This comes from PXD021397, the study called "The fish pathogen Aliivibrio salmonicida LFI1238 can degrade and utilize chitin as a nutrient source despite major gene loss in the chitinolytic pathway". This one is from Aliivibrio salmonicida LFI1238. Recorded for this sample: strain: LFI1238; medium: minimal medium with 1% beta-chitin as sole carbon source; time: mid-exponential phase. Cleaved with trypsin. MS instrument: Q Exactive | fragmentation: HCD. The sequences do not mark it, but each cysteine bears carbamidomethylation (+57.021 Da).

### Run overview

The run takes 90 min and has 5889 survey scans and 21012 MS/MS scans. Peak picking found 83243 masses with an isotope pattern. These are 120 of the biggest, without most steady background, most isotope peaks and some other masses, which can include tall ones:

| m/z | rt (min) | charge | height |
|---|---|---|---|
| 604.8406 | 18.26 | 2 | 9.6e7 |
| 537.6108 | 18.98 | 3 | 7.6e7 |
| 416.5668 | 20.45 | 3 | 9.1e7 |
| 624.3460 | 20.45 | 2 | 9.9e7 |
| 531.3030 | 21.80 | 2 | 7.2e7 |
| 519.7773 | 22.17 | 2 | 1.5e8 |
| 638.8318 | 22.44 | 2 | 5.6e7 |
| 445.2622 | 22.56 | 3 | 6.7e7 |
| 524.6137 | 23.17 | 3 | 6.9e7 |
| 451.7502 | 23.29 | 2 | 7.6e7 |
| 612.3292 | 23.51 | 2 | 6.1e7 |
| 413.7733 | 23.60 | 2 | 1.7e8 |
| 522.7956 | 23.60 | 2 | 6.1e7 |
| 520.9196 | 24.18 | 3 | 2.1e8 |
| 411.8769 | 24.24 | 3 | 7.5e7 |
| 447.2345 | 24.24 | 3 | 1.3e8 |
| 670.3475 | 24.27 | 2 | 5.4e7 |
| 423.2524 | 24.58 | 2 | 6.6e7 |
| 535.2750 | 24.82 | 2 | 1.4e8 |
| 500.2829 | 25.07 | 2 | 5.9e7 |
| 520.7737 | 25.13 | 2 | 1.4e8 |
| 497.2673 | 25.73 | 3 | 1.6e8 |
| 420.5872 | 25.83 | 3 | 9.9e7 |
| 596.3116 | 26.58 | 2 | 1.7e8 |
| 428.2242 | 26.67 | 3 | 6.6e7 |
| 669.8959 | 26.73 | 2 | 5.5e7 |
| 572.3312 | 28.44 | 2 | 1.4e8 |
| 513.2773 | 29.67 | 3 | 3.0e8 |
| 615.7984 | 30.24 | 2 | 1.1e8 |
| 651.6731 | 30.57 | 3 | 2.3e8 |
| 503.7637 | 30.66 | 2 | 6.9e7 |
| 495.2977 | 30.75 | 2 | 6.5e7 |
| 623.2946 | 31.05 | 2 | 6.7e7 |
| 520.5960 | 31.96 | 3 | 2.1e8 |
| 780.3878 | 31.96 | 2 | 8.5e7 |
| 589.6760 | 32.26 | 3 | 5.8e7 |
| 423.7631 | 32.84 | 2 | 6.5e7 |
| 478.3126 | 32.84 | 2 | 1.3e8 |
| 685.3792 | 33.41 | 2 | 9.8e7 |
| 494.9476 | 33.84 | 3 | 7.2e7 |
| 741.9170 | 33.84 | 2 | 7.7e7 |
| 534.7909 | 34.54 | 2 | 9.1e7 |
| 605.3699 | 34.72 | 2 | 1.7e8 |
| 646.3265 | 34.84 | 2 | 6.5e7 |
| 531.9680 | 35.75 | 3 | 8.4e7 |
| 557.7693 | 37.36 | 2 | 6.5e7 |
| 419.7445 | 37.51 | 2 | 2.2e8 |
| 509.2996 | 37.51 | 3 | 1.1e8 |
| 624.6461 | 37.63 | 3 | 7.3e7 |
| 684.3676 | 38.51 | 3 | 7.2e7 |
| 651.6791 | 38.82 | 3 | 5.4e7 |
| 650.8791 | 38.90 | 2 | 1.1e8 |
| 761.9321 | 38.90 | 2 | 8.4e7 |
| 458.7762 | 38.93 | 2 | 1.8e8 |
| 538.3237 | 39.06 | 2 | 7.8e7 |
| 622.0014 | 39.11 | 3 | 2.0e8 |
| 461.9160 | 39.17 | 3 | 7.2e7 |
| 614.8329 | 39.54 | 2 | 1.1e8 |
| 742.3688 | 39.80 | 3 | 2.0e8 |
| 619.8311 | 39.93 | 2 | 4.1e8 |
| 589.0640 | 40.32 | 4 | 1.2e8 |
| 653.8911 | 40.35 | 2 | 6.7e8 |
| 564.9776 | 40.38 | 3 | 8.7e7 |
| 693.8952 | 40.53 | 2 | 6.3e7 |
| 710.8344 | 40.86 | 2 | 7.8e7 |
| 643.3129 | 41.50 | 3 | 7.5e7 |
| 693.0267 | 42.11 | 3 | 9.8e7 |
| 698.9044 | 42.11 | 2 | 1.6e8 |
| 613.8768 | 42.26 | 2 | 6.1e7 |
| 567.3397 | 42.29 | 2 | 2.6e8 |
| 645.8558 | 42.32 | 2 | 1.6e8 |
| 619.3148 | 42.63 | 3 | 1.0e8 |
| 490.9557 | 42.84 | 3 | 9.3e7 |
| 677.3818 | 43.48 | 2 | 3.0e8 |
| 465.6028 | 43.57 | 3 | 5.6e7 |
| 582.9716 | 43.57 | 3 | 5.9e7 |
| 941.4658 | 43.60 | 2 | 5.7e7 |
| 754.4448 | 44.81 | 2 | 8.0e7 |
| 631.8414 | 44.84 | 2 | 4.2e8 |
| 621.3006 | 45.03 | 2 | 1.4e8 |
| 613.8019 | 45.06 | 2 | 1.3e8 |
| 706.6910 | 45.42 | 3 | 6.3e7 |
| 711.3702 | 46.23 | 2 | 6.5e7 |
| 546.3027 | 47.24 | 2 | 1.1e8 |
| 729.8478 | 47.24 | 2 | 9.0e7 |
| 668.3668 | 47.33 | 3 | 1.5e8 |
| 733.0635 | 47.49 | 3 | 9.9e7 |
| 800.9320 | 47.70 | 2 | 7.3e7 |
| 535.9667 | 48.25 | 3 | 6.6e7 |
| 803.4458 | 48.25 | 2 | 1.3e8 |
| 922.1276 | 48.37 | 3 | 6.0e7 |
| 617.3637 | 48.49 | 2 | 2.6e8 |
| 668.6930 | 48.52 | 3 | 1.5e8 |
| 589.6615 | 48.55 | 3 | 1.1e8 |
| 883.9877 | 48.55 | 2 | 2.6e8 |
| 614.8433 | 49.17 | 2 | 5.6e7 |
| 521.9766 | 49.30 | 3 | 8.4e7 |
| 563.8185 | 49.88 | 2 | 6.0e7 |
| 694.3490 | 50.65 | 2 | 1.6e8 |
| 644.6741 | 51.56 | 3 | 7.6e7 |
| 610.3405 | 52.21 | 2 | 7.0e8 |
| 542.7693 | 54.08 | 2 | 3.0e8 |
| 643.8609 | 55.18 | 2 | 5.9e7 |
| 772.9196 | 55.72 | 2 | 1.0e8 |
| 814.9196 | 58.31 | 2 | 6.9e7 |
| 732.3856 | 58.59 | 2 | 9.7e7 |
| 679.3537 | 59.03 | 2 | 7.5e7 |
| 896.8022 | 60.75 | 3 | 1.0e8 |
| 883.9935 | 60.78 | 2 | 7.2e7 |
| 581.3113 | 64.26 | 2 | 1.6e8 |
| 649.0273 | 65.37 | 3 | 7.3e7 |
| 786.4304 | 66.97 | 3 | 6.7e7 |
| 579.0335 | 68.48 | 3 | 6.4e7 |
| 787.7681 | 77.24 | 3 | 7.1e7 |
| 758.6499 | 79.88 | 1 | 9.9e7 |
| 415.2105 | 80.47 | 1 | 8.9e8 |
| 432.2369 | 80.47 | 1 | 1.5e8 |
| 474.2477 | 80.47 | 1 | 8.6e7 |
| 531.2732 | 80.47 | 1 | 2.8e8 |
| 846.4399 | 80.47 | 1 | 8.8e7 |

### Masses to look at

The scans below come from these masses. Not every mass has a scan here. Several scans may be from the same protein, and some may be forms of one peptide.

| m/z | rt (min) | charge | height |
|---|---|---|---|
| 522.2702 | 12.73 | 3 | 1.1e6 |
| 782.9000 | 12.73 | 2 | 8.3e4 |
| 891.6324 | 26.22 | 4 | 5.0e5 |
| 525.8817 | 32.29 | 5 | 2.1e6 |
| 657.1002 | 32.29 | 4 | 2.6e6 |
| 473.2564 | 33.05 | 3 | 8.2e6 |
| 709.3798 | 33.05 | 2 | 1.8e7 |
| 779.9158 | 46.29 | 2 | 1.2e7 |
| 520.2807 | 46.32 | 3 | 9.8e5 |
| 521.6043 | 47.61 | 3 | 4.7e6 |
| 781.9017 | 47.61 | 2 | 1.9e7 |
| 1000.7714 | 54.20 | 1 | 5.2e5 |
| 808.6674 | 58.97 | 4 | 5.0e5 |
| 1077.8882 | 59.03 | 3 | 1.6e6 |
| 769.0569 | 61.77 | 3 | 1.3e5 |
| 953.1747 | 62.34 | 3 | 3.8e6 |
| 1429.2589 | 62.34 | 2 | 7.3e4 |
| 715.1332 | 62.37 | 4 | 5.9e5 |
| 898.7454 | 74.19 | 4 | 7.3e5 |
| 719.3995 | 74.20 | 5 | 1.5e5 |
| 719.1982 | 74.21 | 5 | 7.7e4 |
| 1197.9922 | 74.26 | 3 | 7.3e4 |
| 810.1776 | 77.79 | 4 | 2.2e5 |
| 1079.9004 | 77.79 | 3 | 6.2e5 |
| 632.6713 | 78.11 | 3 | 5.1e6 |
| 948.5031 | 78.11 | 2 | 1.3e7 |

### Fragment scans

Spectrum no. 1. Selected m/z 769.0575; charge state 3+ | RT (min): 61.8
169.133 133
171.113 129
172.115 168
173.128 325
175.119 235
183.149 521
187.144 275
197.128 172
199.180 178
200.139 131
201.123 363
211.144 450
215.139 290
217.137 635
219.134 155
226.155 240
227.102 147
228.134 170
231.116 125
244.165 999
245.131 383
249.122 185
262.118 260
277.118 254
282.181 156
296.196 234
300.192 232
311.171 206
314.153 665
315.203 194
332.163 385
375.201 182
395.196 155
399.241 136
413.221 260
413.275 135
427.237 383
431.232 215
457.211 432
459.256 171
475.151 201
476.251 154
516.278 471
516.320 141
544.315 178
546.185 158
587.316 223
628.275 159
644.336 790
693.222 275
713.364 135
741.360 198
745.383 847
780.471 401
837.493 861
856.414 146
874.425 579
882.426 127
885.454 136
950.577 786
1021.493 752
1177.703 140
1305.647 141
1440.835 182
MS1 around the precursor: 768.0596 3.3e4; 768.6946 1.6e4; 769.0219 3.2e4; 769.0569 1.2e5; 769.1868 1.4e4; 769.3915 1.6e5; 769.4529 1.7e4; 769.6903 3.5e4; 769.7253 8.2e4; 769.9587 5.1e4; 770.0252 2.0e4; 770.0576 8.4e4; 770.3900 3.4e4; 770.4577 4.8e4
Peak labels: {"169.133": "int(VP-CO)", "171.113": "int(GL)", "173.128": "int(LS-CO)", "183.149": "int(PL-CO)", "197.128": "int(VP)", "201.123": "int(LS)", "211.144": "int(PL)", "217.137": "a2", "226.155": "y2-H2O", "228.134": "int(GGL)", "244.165": "y2", "245.131": "b2", "249.122": "int(FE-CO)", "277.118": "int(FE)", "282.181": "int(SIV-H2O)", "300.192": "int(SIV)", "314.153": "b3-H2O", "315.203": "y3", "332.163": "b3", "375.201": "int(GGLF)", "413.275": "int(LSIV)", "427.237": "b4-H2O", "457.211": "int(PLMN(+0.98))", "459.256": "y5", "516.278": "y6", "516.320": "a5", "544.315": "b5", "587.316": "y7", "644.336": "y8", "745.383": "y9", "856.414": "y10-H2O", "874.425": "y10", "1021.493": "y11", "1305.647": "y15"}
Top hit: MLSIVPLMN(+0.98)GGGLFETGAGGSAPK (90%)
Source protein: Isocitrate dehydrogenase [NADP] (icd, B6EIM0)

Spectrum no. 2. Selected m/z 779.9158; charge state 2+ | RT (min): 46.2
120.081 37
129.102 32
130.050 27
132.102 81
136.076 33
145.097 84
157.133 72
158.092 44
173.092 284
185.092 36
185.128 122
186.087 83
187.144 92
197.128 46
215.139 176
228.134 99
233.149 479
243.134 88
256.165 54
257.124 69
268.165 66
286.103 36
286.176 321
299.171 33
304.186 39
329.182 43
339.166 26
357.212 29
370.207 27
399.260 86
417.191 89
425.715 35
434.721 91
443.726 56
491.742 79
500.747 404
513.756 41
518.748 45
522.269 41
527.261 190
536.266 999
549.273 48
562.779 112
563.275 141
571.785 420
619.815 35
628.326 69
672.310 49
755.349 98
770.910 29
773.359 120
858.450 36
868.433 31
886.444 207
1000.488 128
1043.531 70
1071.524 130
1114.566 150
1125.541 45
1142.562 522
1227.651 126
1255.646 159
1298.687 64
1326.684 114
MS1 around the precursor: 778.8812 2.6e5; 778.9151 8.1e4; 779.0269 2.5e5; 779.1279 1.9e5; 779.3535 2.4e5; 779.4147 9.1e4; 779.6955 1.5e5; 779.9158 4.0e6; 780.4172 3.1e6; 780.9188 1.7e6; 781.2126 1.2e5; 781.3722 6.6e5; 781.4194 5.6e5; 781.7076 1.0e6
Peak labels: {"132.102": "y1", "145.097": "int(AT-CO)", "157.133": "int(AL-CO)", "158.092": "int(NA-CO)", "173.092": "int(AT)", "185.092": "int(PS)", "185.128": "int(AL)", "186.087": "int(NA)", "215.139": "y2-H2O", "228.134": "int(LN)", "233.149": "y2", "256.165": "int(AAL)", "257.124": "int(NAA)", "286.176": "y3-H2O", "299.171": "int(LNA)", "304.186": "y3", "329.182": "int(TLN)", "357.212": "int(ALAT)", "370.207": "int(LNAA)", "399.260": "y4-H2O", "417.191": "b3", "434.721": "b8-H2O^2+", "443.726": "b8^2+", "491.742": "b9-H2O^2+", "500.747": "b9^2+", "527.261": "b10-H2O^2+", "536.266": "b10^2+", "562.779": "b11-H2O^2+", "563.275": "b11-NH3^2+", "571.785": "b11^2+", "619.815": "b12-NH3^2+", "628.326": "b12^2+", "672.310": "b6", "755.349": "b7-H2O", "770.910": "precursor-H2O^2+", "773.359": "b7", "858.450": "a8", "868.433": "b8-H2O", "886.444": "b8", "1000.488": "b9", "1043.531": "a10", "1071.524": "b10", "1114.566": "a11", "1125.541": "b11-NH3", "1142.562": "b11", "1227.651": "a12", "1255.646": "b12", "1298.687": "a13", "1326.684": "b13"}
Top hit: EMRPSATLNAALATL (99%)
Source protein: Isocitrate dehydrogenase [NADP] (icd, B6EIM0)

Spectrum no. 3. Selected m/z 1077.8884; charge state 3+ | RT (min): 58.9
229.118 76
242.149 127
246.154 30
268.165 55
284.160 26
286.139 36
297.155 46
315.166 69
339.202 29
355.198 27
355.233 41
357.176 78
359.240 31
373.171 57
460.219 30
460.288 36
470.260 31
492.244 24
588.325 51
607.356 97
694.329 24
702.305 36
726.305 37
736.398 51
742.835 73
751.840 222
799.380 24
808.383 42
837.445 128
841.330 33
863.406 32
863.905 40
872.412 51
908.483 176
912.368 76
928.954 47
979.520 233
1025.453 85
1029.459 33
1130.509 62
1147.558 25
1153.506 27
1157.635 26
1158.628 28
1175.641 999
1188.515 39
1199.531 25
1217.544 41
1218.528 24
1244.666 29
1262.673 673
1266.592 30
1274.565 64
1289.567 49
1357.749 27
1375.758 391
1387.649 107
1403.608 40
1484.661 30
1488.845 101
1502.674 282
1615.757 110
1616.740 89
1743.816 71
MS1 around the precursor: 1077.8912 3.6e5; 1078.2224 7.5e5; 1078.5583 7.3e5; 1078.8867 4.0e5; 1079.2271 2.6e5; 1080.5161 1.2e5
Peak labels: {"229.118": "int(LD)", "242.149": "int(IQ)", "246.154": "y2", "268.165": "int(PVA)", "284.160": "int(SPV)", "286.139": "int(GLD)", "297.155": "b3-H2O", "315.166": "b3", "339.202": "int(PVAA)", "355.198": "int(SPVA)", "355.233": "int(IQI)", "357.176": "int(DIQ)", "359.240": "y3", "373.171": "int(SGLD)", "460.219": "b4-H2O", "460.288": "y4", "470.260": "int(LDIQ)", "492.244": "int(NTYL)", "588.325": "y11^2+", "607.356": "y5", "694.329": "b13^2+", "736.398": "y6", "742.835": "b14-H2O^2+", "751.840": "b14^2+", "799.380": "b15-H2O^2+", "808.383": "b15^2+", "837.445": "y7", "863.406": "b16-H2O^2+", "863.905": "b16-NH3^2+", "872.412": "b16^2+", "908.483": "y8", "928.954": "b17^2+", "979.520": "y9", "1029.459": "b9", "1130.509": "b10", "1157.635": "y11-H2O", "1175.641": "y11", "1199.531": "b11-H2O", "1217.544": "b11", "1244.666": "y12-H2O", "1262.673": "y12", "1274.565": "b12", "1357.749": "y13-H2O", "1375.758": "y13", "1387.649": "b13", "1484.661": "b14-H2O", "1488.845": "y14", "1502.674": "b14", "1615.757": "b15", "1743.816": "b16"}
Top hit: VNTYLADHDTSGLDIQILSPVAATEFTLAR (99%)
Source protein: Isocitrate dehydrogenase [NADP] (icd, B6EIM0)

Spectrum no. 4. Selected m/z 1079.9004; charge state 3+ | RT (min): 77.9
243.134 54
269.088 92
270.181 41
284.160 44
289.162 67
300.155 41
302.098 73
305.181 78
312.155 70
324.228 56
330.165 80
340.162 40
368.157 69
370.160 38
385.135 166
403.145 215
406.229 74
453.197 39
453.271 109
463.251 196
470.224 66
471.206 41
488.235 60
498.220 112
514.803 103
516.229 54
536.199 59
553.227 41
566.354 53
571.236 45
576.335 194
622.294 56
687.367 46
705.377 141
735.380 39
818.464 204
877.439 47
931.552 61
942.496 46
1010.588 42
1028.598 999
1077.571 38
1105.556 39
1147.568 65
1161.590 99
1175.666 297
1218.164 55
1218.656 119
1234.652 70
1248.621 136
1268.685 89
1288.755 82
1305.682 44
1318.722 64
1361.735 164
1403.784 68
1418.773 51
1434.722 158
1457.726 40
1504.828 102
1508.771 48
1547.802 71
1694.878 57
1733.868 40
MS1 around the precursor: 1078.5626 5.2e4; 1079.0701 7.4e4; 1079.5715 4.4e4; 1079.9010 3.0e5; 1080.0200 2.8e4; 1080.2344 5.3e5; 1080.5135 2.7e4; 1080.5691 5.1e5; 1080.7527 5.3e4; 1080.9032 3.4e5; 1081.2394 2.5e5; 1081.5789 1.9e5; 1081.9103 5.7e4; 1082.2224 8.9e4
Peak labels: {"243.134": "int(LE)", "300.155": "int(ELG)", "302.098": "b3", "305.181": "y3", "312.155": "int(DTI-H2O)", "324.228": "int(PIL)", "330.165": "int(DTI)", "385.135": "b4-H2O", "403.145": "b4", "406.229": "y4", "453.271": "int(PILE)", "463.251": "y5", "488.235": "a5", "498.220": "b5-H2O", "514.803": "y10^2+", "516.229": "b5", "566.354": "int(PILEL)", "576.335": "y6", "687.367": "y7-H2O", "705.377": "y7", "818.464": "y8", "931.552": "y9", "1010.588": "y10-H2O", "1028.598": "y10", "1105.556": "b20^2+", "1175.666": "y11", "1218.164": "y22^2+", "1218.656": "y22^2+ isotope", "1268.685": "y23^2+", "1288.755": "y12", "1361.735": "y25^2+", "1403.784": "y13", "1457.726": "b14", "1504.828": "y14", "1733.868": "b16"}
Top hit: GEDTISVTGNVLRDYLTDLFPILELGTSAK (99%)
Source protein: Isocitrate dehydrogenase [NADP] (icd, B6EIM0)

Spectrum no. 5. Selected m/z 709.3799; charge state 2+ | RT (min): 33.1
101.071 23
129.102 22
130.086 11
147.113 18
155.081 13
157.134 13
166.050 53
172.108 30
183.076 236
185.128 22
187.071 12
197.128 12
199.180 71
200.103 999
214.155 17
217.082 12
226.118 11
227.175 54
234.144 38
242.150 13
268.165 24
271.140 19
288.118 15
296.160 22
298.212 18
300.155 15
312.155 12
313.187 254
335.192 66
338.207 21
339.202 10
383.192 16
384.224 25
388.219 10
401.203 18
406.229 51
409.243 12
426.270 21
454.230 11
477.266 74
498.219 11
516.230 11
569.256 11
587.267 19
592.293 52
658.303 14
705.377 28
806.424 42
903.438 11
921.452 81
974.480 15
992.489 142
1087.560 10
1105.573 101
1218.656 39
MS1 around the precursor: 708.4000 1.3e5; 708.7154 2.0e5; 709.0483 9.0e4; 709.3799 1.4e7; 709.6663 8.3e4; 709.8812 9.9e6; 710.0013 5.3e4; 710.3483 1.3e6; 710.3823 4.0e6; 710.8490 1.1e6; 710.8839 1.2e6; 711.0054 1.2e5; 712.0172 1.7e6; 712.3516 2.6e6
Peak labels: {"101.071": "imm Q", "129.102": "y1-H2O", "130.086": "y1-NH3", "147.113": "y1", "157.134": "int(LA-CO)", "172.108": "a2", "183.076": "b2-NH3", "185.128": "int(LA)", "187.071": "int(AD)", "199.180": "int(IL-CO)", "200.103": "b2", "214.155": "int(QI-CO)", "217.082": "int(DT)", "227.175": "int(IL)", "234.144": "y2", "242.150": "int(QI)", "288.118": "int(ADT)", "296.160": "b3-NH3", "298.212": "int(ILA)", "300.155": "int(LAD)", "313.187": "b3", "335.192": "y3", "388.219": "y4-H2O", "401.203": "int(LADT)", "406.229": "y4", "409.243": "b4-NH3", "426.270": "b4", "477.266": "y5", "592.293": "y6", "705.377": "y7", "806.424": "y8", "903.438": "y9-H2O", "921.452": "y9", "974.480": "y10-H2O", "992.489": "y10", "1087.560": "y11-H2O", "1105.573": "y11", "1218.656": "y12"}
Top hit: AQILADTLDAATSK (99%)
Source protein: Isocitrate dehydrogenase [NADP] (icd, B6EIM0)

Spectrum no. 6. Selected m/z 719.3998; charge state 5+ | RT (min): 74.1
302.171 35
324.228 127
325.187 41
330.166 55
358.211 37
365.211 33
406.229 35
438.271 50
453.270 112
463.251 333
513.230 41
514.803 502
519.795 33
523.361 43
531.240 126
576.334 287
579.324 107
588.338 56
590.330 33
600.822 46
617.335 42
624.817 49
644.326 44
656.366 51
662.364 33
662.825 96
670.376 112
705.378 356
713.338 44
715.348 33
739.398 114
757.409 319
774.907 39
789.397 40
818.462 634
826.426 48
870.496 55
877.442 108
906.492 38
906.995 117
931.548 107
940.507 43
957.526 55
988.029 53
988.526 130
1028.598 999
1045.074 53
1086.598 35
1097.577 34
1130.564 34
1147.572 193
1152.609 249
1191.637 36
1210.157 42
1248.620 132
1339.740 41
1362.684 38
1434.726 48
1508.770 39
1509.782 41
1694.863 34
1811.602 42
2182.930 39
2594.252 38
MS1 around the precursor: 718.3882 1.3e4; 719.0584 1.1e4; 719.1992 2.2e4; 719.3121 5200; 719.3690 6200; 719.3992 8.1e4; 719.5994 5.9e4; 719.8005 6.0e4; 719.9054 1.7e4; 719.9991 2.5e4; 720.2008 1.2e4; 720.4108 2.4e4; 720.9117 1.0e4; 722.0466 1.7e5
Peak labels: {"302.171": "int(TIS)", "324.228": "int(PIL)", "330.166": "int(DTI)", "358.211": "int(LFP)", "406.229": "y4", "453.270": "int(PILE)", "463.251": "y5", "514.803": "y10^2+", "519.795": "b10-H2O^2+", "576.334": "y6", "579.324": "b11^2+", "588.338": "y11^2+", "656.366": "b6", "705.378": "y7", "739.398": "b7-H2O", "757.409": "b7", "818.462": "y8", "870.496": "b8", "906.492": "b17^2+", "906.995": "b17^2+ isotope", "931.548": "y9", "940.507": "b9-NH3", "957.526": "b9", "988.029": "b18^2+", "988.526": "b18^2+ isotope", "1028.598": "y10", "1152.609": "b21^2+"}
Top hit: IIKGEDTISVTGNVLRDYLTDLFPILELGTSAK selected as M+1 (98%)
Source protein: Isocitrate dehydrogenase [NADP] (icd, B6EIM0)

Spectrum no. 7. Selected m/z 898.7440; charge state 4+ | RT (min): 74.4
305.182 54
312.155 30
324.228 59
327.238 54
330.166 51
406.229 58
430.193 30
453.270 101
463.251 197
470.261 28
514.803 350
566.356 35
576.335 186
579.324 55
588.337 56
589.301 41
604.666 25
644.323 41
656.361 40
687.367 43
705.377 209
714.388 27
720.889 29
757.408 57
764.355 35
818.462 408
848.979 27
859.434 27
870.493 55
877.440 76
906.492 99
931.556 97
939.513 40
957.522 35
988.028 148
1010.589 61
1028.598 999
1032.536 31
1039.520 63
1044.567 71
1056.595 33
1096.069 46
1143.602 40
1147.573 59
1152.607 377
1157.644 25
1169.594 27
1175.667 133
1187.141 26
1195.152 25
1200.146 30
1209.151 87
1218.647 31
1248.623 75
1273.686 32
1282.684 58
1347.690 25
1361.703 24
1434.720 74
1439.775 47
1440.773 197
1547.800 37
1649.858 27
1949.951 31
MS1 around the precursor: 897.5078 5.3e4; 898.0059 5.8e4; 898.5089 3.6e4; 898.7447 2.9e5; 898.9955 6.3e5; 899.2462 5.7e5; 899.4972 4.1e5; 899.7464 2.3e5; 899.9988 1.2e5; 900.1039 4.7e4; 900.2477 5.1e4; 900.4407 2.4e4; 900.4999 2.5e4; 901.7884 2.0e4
Compared with scan 4, the neutral mass is about 354.27 Da heavier. The peaks in common include that scan's y4, y5, y6, y7, y8, y10, y10^2+ and y11. Moved by the same mass, divided by the ion's charge: scan 4's b3 to 656.361 (b6 here), b4 to 757.408 (b7 here), b5 to 870.493 (b8 here), b20^2+ to 1282.684 (b23^2+ here).
Peak labels: {"305.182": "y3", "312.155": "int(DTI-H2O)", "324.228": "int(PIL)", "330.166": "int(DTI)", "406.229": "y4", "430.193": "int(KGED)", "453.270": "int(PILE)", "463.251": "y5", "470.261": "b9-H2O^2+", "514.803": "y10^2+", "566.356": "int(PILEL)", "576.335": "y6", "579.324": "b11^2+", "588.337": "y11^2+", "604.666": "b17^3+", "656.361": "b6", "687.367": "y7-H2O", "705.377": "y7", "714.388": "b14^2+", "757.408": "b7", "818.462": "y8", "848.979": "b16^2+", "870.493": "b8", "906.492": "b17^2+", "939.513": "b9-H2O", "957.522": "b9", "988.028": "b18^2+", "1010.589": "y10-H2O", "1028.598": "y10", "1044.567": "b19^2+", "1056.595": "b10", "1143.602": "b21-H2O^2+", "1152.607": "b21^2+", "1157.644": "b11", "1175.667": "y11", "1200.146": "b22-H2O^2+", "1209.151": "b22^2+", "1273.686": "b23-H2O^2+", "1282.684": "b23^2+"}
Top hit: IIKGEDTISVTGNVLRDYLTDLFPILELGTSAK (99%)
Source protein: Isocitrate dehydrogenase [NADP] (icd, B6EIM0)

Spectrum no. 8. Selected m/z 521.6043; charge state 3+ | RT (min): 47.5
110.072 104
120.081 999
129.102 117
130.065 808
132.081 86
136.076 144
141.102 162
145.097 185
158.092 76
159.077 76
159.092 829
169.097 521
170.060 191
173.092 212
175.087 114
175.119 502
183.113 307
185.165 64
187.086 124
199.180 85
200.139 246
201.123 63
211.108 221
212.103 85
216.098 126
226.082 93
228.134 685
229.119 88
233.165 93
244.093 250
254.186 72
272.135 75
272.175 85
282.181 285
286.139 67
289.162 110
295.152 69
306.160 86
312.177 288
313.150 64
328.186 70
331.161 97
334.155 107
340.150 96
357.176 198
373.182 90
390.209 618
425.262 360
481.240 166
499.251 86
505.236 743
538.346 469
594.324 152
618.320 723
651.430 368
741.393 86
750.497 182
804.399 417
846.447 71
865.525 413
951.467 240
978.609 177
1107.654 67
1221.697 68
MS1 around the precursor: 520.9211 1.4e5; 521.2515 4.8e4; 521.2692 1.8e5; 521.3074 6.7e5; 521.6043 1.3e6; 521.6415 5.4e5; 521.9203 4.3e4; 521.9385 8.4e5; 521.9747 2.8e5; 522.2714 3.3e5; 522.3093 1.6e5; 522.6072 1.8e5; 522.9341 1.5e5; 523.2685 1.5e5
Peak labels: {"120.081": "imm F", "141.102": "int(PA-CO)", "145.097": "a2", "158.092": "y1-NH3", "159.077": "int(TG)", "159.092": "imm W", "169.097": "int(PA)", "173.092": "b2", "175.119": "y1", "201.123": "int(LD-CO)", "212.103": "b3-H2O", "216.098": "int(TN)", "229.119": "int(LD)", "272.135": "y2-NH3", "282.181": "int(PAI)", "289.162": "y2", "306.160": "int(FW-CO)", "313.150": "b4-H2O", "331.161": "b4", "334.155": "int(FW)", "357.176": "int(TGTP)", "373.182": "y3-NH3", "390.209": "y3", "481.240": "b6-H2O", "499.251": "b6", "505.236": "y4", "594.324": "b7-H2O", "618.320": "y5", "741.393": "b8-H2O", "804.399": "y6", "951.467": "y7"}
Top hit: ATGTPAIFWLDTNR (99%)
Source protein: Isocitrate dehydrogenase [NADP] (icd, B6EIM0)
Probably co-isolated: LNINEIDVLLIHR (3+, m/z 521.31): b2 228.134, y2 312.177, y3 425.262, y4 538.346, y5 651.430, y6 750.497, y7 865.525, y8 978.609, y9 1107.654, y10 1221.697

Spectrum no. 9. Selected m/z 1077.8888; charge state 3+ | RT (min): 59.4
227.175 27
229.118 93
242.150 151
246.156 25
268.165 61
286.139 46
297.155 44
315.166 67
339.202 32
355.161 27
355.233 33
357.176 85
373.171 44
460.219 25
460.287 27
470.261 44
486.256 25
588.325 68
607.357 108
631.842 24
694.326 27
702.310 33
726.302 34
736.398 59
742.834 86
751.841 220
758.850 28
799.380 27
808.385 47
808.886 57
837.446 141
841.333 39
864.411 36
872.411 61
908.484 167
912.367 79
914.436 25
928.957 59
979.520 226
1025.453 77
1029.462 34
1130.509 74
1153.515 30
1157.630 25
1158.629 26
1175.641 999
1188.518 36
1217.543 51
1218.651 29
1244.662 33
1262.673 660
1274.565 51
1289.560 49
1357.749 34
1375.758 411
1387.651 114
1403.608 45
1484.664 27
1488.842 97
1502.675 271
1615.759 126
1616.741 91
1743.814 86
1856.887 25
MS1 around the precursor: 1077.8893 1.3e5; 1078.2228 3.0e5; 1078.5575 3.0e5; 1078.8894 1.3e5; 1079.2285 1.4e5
Same precursor as scan 3 and at about the same time. The peaks in common include scan 3's y7, y8, y9, y11, y11^2+, y12, y13 and y14.
Peak labels: {"227.175": "int(IL)", "229.118": "int(LD)", "242.150": "int(IQ)", "246.156": "y2", "268.165": "int(PVA)", "286.139": "int(GLD)", "297.155": "b3-H2O", "315.166": "b3", "339.202": "int(PVAA)", "355.233": "int(IQI)", "357.176": "int(DIQ)", "373.171": "int(SGLD)", "460.219": "b4-H2O", "460.287": "y4", "470.261": "int(LDIQ)", "588.325": "y11^2+", "607.357": "y5", "631.842": "y12^2+", "694.326": "b13^2+", "736.398": "y6", "742.834": "b14-H2O^2+", "751.841": "b14^2+", "799.380": "b15-H2O^2+", "808.385": "b15^2+", "808.886": "b15^2+ isotope", "837.446": "y7", "872.411": "b16^2+", "908.484": "y8", "914.436": "b8", "928.957": "b17^2+", "979.520": "y9", "1029.462": "b9", "1130.509": "b10", "1157.630": "y11-H2O", "1158.629": "y11-H2O isotope", "1175.641": "y11", "1217.543": "b11", "1244.662": "y12-H2O", "1262.673": "y12", "1274.565": "b12", "1357.749": "y13-H2O", "1375.758": "y13", "1387.651": "b13", "1484.664": "b14-H2O", "1488.842": "y14", "1502.675": "b14", "1615.759": "b15", "1743.814": "b16", "1856.887": "b17"}
Top hit: VNTYLADHDTSGLDIQILSPVAATEFTLAR (99%)
Source protein: Isocitrate dehydrogenase [NADP] (icd, B6EIM0)

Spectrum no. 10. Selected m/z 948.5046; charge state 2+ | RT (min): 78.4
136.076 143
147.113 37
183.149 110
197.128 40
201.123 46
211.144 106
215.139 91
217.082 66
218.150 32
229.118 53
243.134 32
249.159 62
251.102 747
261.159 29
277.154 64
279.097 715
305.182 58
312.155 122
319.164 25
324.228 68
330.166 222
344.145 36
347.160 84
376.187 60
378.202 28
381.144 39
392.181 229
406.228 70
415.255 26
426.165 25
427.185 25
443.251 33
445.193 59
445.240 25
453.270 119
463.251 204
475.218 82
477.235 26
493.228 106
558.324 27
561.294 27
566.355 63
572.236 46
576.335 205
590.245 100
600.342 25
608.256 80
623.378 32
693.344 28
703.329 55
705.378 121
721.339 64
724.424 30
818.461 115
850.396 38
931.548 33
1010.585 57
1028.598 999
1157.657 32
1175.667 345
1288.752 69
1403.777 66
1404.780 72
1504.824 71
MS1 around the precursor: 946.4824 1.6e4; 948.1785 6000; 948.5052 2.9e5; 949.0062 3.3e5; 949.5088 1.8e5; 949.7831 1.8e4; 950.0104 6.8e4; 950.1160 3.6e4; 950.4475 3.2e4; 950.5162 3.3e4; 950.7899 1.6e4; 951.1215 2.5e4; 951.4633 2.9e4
Against scan 4, this peptide measures about 1341.68 Da lighter. Shared peaks include that scan's y7, y8, y9, y10, y11, y12, y13 and y14. Moved by the same mass: scan 4's b16 to 392.181 (b3 here).
Peak labels: {"136.076": "imm Y", "147.113": "y1", "183.149": "int(PI-CO)", "197.128": "int(LT-H2O)", "201.123": "y2-NH3", "211.144": "int(PI)", "215.139": "int(LT)", "217.082": "int(TD)", "218.150": "y2", "229.118": "int(DL)", "243.134": "int(LE)", "249.159": "int(YL-CO)", "251.102": "a2", "261.159": "int(LF)", "277.154": "int(YL)", "279.097": "b2", "305.182": "y3", "312.155": "int(LTD-H2O)", "324.228": "int(PIL)", "330.166": "int(LTD)", "376.187": "int(DLF)", "378.202": "int(YLT)", "392.181": "b3", "406.228": "y4", "443.251": "int(LTDL)", "445.240": "y5-H2O", "453.270": "int(PILE)", "463.251": "y5", "475.218": "b4-H2O", "477.235": "int(TDLF)", "493.228": "b4", "558.324": "y6-H2O", "566.355": "int(PILEL)", "576.335": "y6", "590.245": "b5-H2O", "608.256": "b5", "623.378": "int(PILELG)", "693.344": "a6", "703.329": "b6-H2O", "705.378": "y7", "721.339": "b6", "818.461": "y8", "850.396": "b7-H2O", "931.548": "y9", "1010.585": "y10-H2O", "1028.598": "y10", "1157.657": "y11-H2O", "1175.667": "y11", "1288.752": "y12", "1403.777": "y13", "1404.780": "y13 isotope", "1504.824": "y14"}
Top hit: DYLTDLFPILELGTSAK (99%)
Source protein: Isocitrate dehydrogenase [NADP] (icd, B6EIM0)

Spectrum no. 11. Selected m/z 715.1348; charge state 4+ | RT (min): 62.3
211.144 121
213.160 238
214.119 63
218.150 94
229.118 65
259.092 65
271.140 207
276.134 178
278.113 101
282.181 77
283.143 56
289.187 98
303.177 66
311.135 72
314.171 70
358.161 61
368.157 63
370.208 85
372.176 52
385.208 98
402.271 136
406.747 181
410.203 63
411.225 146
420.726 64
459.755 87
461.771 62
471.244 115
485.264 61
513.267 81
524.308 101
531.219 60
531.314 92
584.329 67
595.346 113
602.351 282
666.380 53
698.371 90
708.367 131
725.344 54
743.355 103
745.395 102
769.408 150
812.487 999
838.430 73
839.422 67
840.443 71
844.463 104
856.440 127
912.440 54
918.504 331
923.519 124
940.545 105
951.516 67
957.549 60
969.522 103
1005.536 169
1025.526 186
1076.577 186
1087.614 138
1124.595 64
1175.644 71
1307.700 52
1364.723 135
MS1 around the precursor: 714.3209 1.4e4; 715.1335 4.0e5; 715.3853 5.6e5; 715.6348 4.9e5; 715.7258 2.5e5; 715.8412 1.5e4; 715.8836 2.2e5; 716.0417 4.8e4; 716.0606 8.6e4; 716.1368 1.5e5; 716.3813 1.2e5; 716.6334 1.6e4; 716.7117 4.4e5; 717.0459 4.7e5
Peak labels: {"211.144": "int(PI)", "213.160": "b2", "214.119": "int(NV)", "218.150": "y2", "229.118": "int(VE)", "259.092": "int(EE)", "271.140": "int(AAQ)", "276.134": "int(FQ)", "278.113": "int(GGY)", "282.181": "int(PIA)", "289.187": "y3", "314.171": "int(IAE)", "358.161": "int(VEE)", "368.157": "int(GYF)", "370.208": "int(LNAA)", "372.176": "int(EEL)", "385.208": "int(AELA)", "402.271": "y4", "406.747": "y8^2+", "411.225": "int(PIAE)", "461.771": "y9-H2O^2+", "471.244": "b4", "524.308": "int(PIAEL)", "531.314": "y5", "584.329": "b5", "595.346": "int(PIAELA)", "602.351": "y6", "698.371": "b6", "769.408": "b7", "812.487": "y8", "840.443": "b8", "923.519": "y9-NH3", "940.545": "y9", "1025.526": "b10", "1087.614": "y10", "1124.595": "b11", "1307.700": "y12", "1364.723": "y13"}
Top hit: IVEELNAAQGVVGNVGGYFQPIAELAAK (99%)
Source protein: Isocitrate dehydrogenase [NADP] (icd, B6EIM0)

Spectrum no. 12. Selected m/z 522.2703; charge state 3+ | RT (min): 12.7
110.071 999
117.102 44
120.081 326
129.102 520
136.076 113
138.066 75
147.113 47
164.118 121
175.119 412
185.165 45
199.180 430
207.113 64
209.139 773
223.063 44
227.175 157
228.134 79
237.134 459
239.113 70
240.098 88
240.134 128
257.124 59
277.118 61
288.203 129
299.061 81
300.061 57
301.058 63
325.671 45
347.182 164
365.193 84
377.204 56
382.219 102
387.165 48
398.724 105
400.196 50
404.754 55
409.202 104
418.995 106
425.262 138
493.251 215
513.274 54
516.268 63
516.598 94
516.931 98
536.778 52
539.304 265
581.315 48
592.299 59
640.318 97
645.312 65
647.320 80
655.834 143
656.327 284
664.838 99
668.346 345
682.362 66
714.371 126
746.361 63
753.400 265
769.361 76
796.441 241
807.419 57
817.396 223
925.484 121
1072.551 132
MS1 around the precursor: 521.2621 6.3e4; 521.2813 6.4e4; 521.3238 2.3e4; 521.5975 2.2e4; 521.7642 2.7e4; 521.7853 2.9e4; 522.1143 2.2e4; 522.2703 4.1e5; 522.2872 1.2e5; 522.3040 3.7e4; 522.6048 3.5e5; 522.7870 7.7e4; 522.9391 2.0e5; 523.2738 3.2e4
Peak labels: {"110.071": "imm H", "120.081": "imm F", "175.119": "y1", "209.139": "a2", "228.134": "int(VQ)", "237.134": "b2", "257.124": "int(QQ)", "277.118": "int(FE)", "288.203": "y2", "325.671": "y5-H2O^2+", "347.182": "b3-H2O", "365.193": "b3", "398.724": "y6^2+", "425.262": "y3", "493.251": "b4", "516.268": "precursor-H2O^3+", "516.598": "precursor-NH3^3+", "516.931": "precursor-NH3^3+ isotope", "536.778": "y8^2+", "539.304": "y4", "592.299": "y9-NH3^2+", "640.318": "b5", "655.834": "y10-H2O^2+", "656.327": "y10-NH3^2+", "664.838": "y10^2+", "668.346": "y5", "714.371": "y11^2+", "769.361": "b6", "796.441": "y6", "925.484": "y7", "1072.551": "y8"}
Top hit: HVQQFEKENHLR (99%)
Source protein: Isocitrate dehydrogenase [NADP] (icd, B6EIM0)

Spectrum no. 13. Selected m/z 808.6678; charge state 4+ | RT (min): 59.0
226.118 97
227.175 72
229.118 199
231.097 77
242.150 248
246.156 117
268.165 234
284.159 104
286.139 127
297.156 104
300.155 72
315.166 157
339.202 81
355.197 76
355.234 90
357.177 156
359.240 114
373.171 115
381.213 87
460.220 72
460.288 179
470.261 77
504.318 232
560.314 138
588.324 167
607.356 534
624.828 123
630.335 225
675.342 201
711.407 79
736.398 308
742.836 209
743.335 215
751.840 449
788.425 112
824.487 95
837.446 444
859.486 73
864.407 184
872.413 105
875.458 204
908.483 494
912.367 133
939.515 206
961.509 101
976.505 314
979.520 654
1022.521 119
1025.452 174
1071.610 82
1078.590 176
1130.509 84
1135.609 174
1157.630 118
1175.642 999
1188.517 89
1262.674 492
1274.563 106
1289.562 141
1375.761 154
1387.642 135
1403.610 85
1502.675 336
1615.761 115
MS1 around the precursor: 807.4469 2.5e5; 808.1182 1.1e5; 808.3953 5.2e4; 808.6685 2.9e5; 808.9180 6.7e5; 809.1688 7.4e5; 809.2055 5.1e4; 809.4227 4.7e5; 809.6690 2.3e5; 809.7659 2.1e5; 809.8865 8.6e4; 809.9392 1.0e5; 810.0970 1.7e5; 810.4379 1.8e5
The same neutral mass as scan 3, at another charge and at about the same time. Shared peaks include that scan's y6, y7, y8, y9, y11, y11^2+, y12 and y13.
Peak labels: {"227.175": "int(IL)", "229.118": "int(LD)", "231.097": "int(TE)", "242.150": "int(IQ)", "246.156": "y2", "268.165": "int(PVA)", "284.159": "int(SPV)", "286.139": "int(GLD)", "297.156": "b3-H2O", "300.155": "int(LAD)", "315.166": "b3", "339.202": "int(PVAA)", "355.197": "int(SPVA)", "355.234": "int(IQI)", "357.177": "int(DIQ)", "359.240": "y3", "373.171": "int(SGLD)", "460.220": "b4-H2O", "460.288": "y4", "470.261": "int(LDIQ)", "588.324": "y11^2+", "607.356": "y5", "736.398": "y6", "742.836": "b14-H2O^2+", "743.335": "b14-H2O^2+ isotope", "751.840": "b14^2+", "837.446": "y7", "872.413": "b16^2+", "908.483": "y8", "961.509": "y9-H2O", "979.520": "y9", "1078.590": "y10", "1130.509": "b10", "1157.630": "y11-H2O", "1175.642": "y11", "1262.674": "y12", "1274.563": "b12", "1375.761": "y13", "1387.642": "b13", "1502.675": "b14", "1615.761": "b15"}
Top hit: VNTYLADHDTSGLDIQILSPVAATEFTLAR (99%)
Source protein: Isocitrate dehydrogenase [NADP] (icd, B6EIM0)

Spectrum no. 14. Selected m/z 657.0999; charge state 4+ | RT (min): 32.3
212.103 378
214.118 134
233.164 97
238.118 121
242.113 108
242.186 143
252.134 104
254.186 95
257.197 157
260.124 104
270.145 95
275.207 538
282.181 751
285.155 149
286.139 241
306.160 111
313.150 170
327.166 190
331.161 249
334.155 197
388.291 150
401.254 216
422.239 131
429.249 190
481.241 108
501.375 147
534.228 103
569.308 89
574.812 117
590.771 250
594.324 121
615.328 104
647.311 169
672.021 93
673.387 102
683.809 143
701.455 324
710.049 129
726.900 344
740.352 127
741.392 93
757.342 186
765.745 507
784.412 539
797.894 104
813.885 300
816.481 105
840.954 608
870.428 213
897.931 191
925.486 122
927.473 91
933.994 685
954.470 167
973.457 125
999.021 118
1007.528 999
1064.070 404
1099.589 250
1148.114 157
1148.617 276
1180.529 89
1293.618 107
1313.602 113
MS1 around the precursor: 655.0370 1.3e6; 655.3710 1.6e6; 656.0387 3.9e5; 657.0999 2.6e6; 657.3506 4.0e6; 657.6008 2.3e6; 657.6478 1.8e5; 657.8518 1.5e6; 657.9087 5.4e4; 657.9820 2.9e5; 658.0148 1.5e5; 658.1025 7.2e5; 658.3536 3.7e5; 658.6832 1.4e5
Peak labels: {"212.103": "b3-H2O", "242.113": "int(TGT-H2O)", "242.186": "int(IK)", "252.134": "int(TPA-H2O)", "257.197": "y2-H2O", "260.124": "int(TGT)", "270.145": "int(TPA)", "275.207": "y2", "282.181": "int(PAI)", "306.160": "int(FW-CO)", "313.150": "b4-H2O", "327.166": "int(GTPA)", "331.161": "b4", "334.155": "int(FW)", "388.291": "y3", "429.249": "int(PAIF)", "481.241": "b6-H2O", "501.375": "y4", "594.324": "b7-H2O", "615.328": "int(PAIFW)", "672.021": "y16^3+", "701.455": "y6", "726.900": "y12^2+", "741.392": "b8-H2O", "765.745": "y19^3+", "784.412": "y13^2+", "816.481": "y7", "840.954": "y14^2+", "925.486": "y15-NH3^2+", "927.473": "b9-H2O", "933.994": "y15^2+", "999.021": "y16-NH3^2+", "1007.528": "y16^2+", "1064.070": "y17^2+", "1099.589": "y18^2+", "1148.114": "y19^2+", "1148.617": "y19^2+ isotope"}
Top hit: ATGTPAIFWLDTNRQHDAELIKK (99%)
Source protein: Isocitrate dehydrogenase [NADP] (icd, B6EIM0)

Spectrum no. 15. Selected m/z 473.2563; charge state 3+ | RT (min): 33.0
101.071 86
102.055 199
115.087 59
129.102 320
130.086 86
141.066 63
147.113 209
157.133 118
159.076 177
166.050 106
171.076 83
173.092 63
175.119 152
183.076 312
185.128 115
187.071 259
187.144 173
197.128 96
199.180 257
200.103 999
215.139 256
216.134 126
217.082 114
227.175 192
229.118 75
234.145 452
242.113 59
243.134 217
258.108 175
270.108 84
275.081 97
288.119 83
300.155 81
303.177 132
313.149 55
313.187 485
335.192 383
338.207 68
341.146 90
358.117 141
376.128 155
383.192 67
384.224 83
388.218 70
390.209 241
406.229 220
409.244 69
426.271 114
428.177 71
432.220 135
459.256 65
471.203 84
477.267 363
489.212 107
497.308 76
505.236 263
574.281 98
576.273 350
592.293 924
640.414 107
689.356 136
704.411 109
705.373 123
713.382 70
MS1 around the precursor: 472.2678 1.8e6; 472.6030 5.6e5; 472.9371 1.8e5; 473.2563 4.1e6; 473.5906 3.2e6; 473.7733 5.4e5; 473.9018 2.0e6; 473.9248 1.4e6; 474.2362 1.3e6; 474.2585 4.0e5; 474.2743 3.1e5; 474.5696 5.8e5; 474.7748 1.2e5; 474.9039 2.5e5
Same neutral mass as scan 5, in a different charge state and at about the same time. The peaks in common include that scan's b4, y1, y2, y3, y4, y5, y6 and y7.
Peak labels: {"101.071": "imm Q", "129.102": "y1-H2O", "130.086": "y1-NH3", "147.113": "y1", "157.133": "int(LA-CO)", "159.076": "int(AD-CO)", "173.092": "int(AT)", "183.076": "b2-NH3", "185.128": "int(LA)", "187.071": "int(AD)", "187.144": "int(TL-CO)", "197.128": "int(TL-H2O)", "199.180": "int(IL-CO)", "200.103": "b2", "215.139": "int(TL)", "216.134": "y2-H2O", "217.082": "int(DT)", "227.175": "int(IL)", "229.118": "int(LD)", "234.145": "y2", "258.108": "int(DAA)", "270.108": "int(ADT-H2O)", "288.119": "int(ADT)", "300.155": "int(LAD)", "313.187": "b3", "335.192": "y3", "388.218": "y4-H2O", "406.229": "y4", "409.244": "b4-NH3", "426.271": "b4", "459.256": "y5-H2O", "477.267": "y5", "497.308": "b5", "574.281": "y6-H2O", "592.293": "y6", "705.373": "y7", "713.382": "b7"}
Top hit: AQILADTLDAATSK (99%)
Source protein: Isocitrate dehydrogenase [NADP] (icd, B6EIM0)
Probably co-isolated: CNTLIELADQSR (3+, m/z 473.90): y1 175.119, b2 275.081, b3 376.128, y3 390.209, b4 489.212, y4 505.236, y5 576.273, y6 689.356

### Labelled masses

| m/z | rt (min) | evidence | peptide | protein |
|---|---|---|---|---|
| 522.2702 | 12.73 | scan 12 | HVQQFEKENHLR | icd |
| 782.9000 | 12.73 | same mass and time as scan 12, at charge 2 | HVQQFEKENHLR | icd |
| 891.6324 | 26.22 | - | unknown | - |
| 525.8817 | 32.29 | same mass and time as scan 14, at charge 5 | ATGTPAIFWLDTNRQHDAELIKK | icd |
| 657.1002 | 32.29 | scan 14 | ATGTPAIFWLDTNRQHDAELIKK | icd |
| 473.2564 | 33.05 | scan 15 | AQILADTLDAATSK | icd |
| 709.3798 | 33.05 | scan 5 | AQILADTLDAATSK | icd |
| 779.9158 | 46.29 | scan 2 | EMRPSATLNAALATL | icd |
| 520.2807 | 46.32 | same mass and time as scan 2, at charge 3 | EMRPSATLNAALATL | icd |
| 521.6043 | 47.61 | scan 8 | ATGTPAIFWLDTNR | icd |
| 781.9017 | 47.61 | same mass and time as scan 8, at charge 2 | ATGTPAIFWLDTNR | icd |
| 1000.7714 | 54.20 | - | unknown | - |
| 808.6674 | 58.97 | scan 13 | VNTYLADHDTSGLDIQILSPVAATEFTLAR | icd |
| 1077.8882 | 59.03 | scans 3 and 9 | VNTYLADHDTSGLDIQILSPVAATEFTLAR | icd |
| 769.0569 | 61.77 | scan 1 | MLSIVPLMN(+0.98)GGGLFETGAGGSAPK | icd |
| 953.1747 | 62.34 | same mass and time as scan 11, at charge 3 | IVEELNAAQGVVGNVGGYFQPIAELAAK | icd |
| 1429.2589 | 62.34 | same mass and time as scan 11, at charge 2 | IVEELNAAQGVVGNVGGYFQPIAELAAK | icd |
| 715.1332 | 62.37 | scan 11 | IVEELNAAQGVVGNVGGYFQPIAELAAK | icd |
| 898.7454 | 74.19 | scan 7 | IIKGEDTISVTGNVLRDYLTDLFPILELGTSAK | icd |
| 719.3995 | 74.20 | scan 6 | IIKGEDTISVTGNVLRDYLTDLFPILELGTSAK selected as M+1 | icd |
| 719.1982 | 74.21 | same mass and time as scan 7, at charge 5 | IIKGEDTISVTGNVLRDYLTDLFPILELGTSAK | icd |
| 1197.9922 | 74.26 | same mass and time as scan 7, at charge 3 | IIKGEDTISVTGNVLRDYLTDLFPILELGTSAK | icd |
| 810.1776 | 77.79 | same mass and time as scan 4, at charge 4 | GEDTISVTGNVLRDYLTDLFPILELGTSAK | icd |
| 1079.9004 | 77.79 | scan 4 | GEDTISVTGNVLRDYLTDLFPILELGTSAK | icd |
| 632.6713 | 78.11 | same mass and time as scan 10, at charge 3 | DYLTDLFPILELGTSAK | icd |
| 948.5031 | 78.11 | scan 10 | DYLTDLFPILELGTSAK | icd |

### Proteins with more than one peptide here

- Scans 1, 2, 3, 4, 5, 6, 7, 8, 9, 10, 11, 12, 13, 14 and 15: 11 peptides of Isocitrate dehydrogenase [NADP] (icd, B6EIM0). These scans cover residues 481-602, 628-641 and 700-742 of its 742 residues.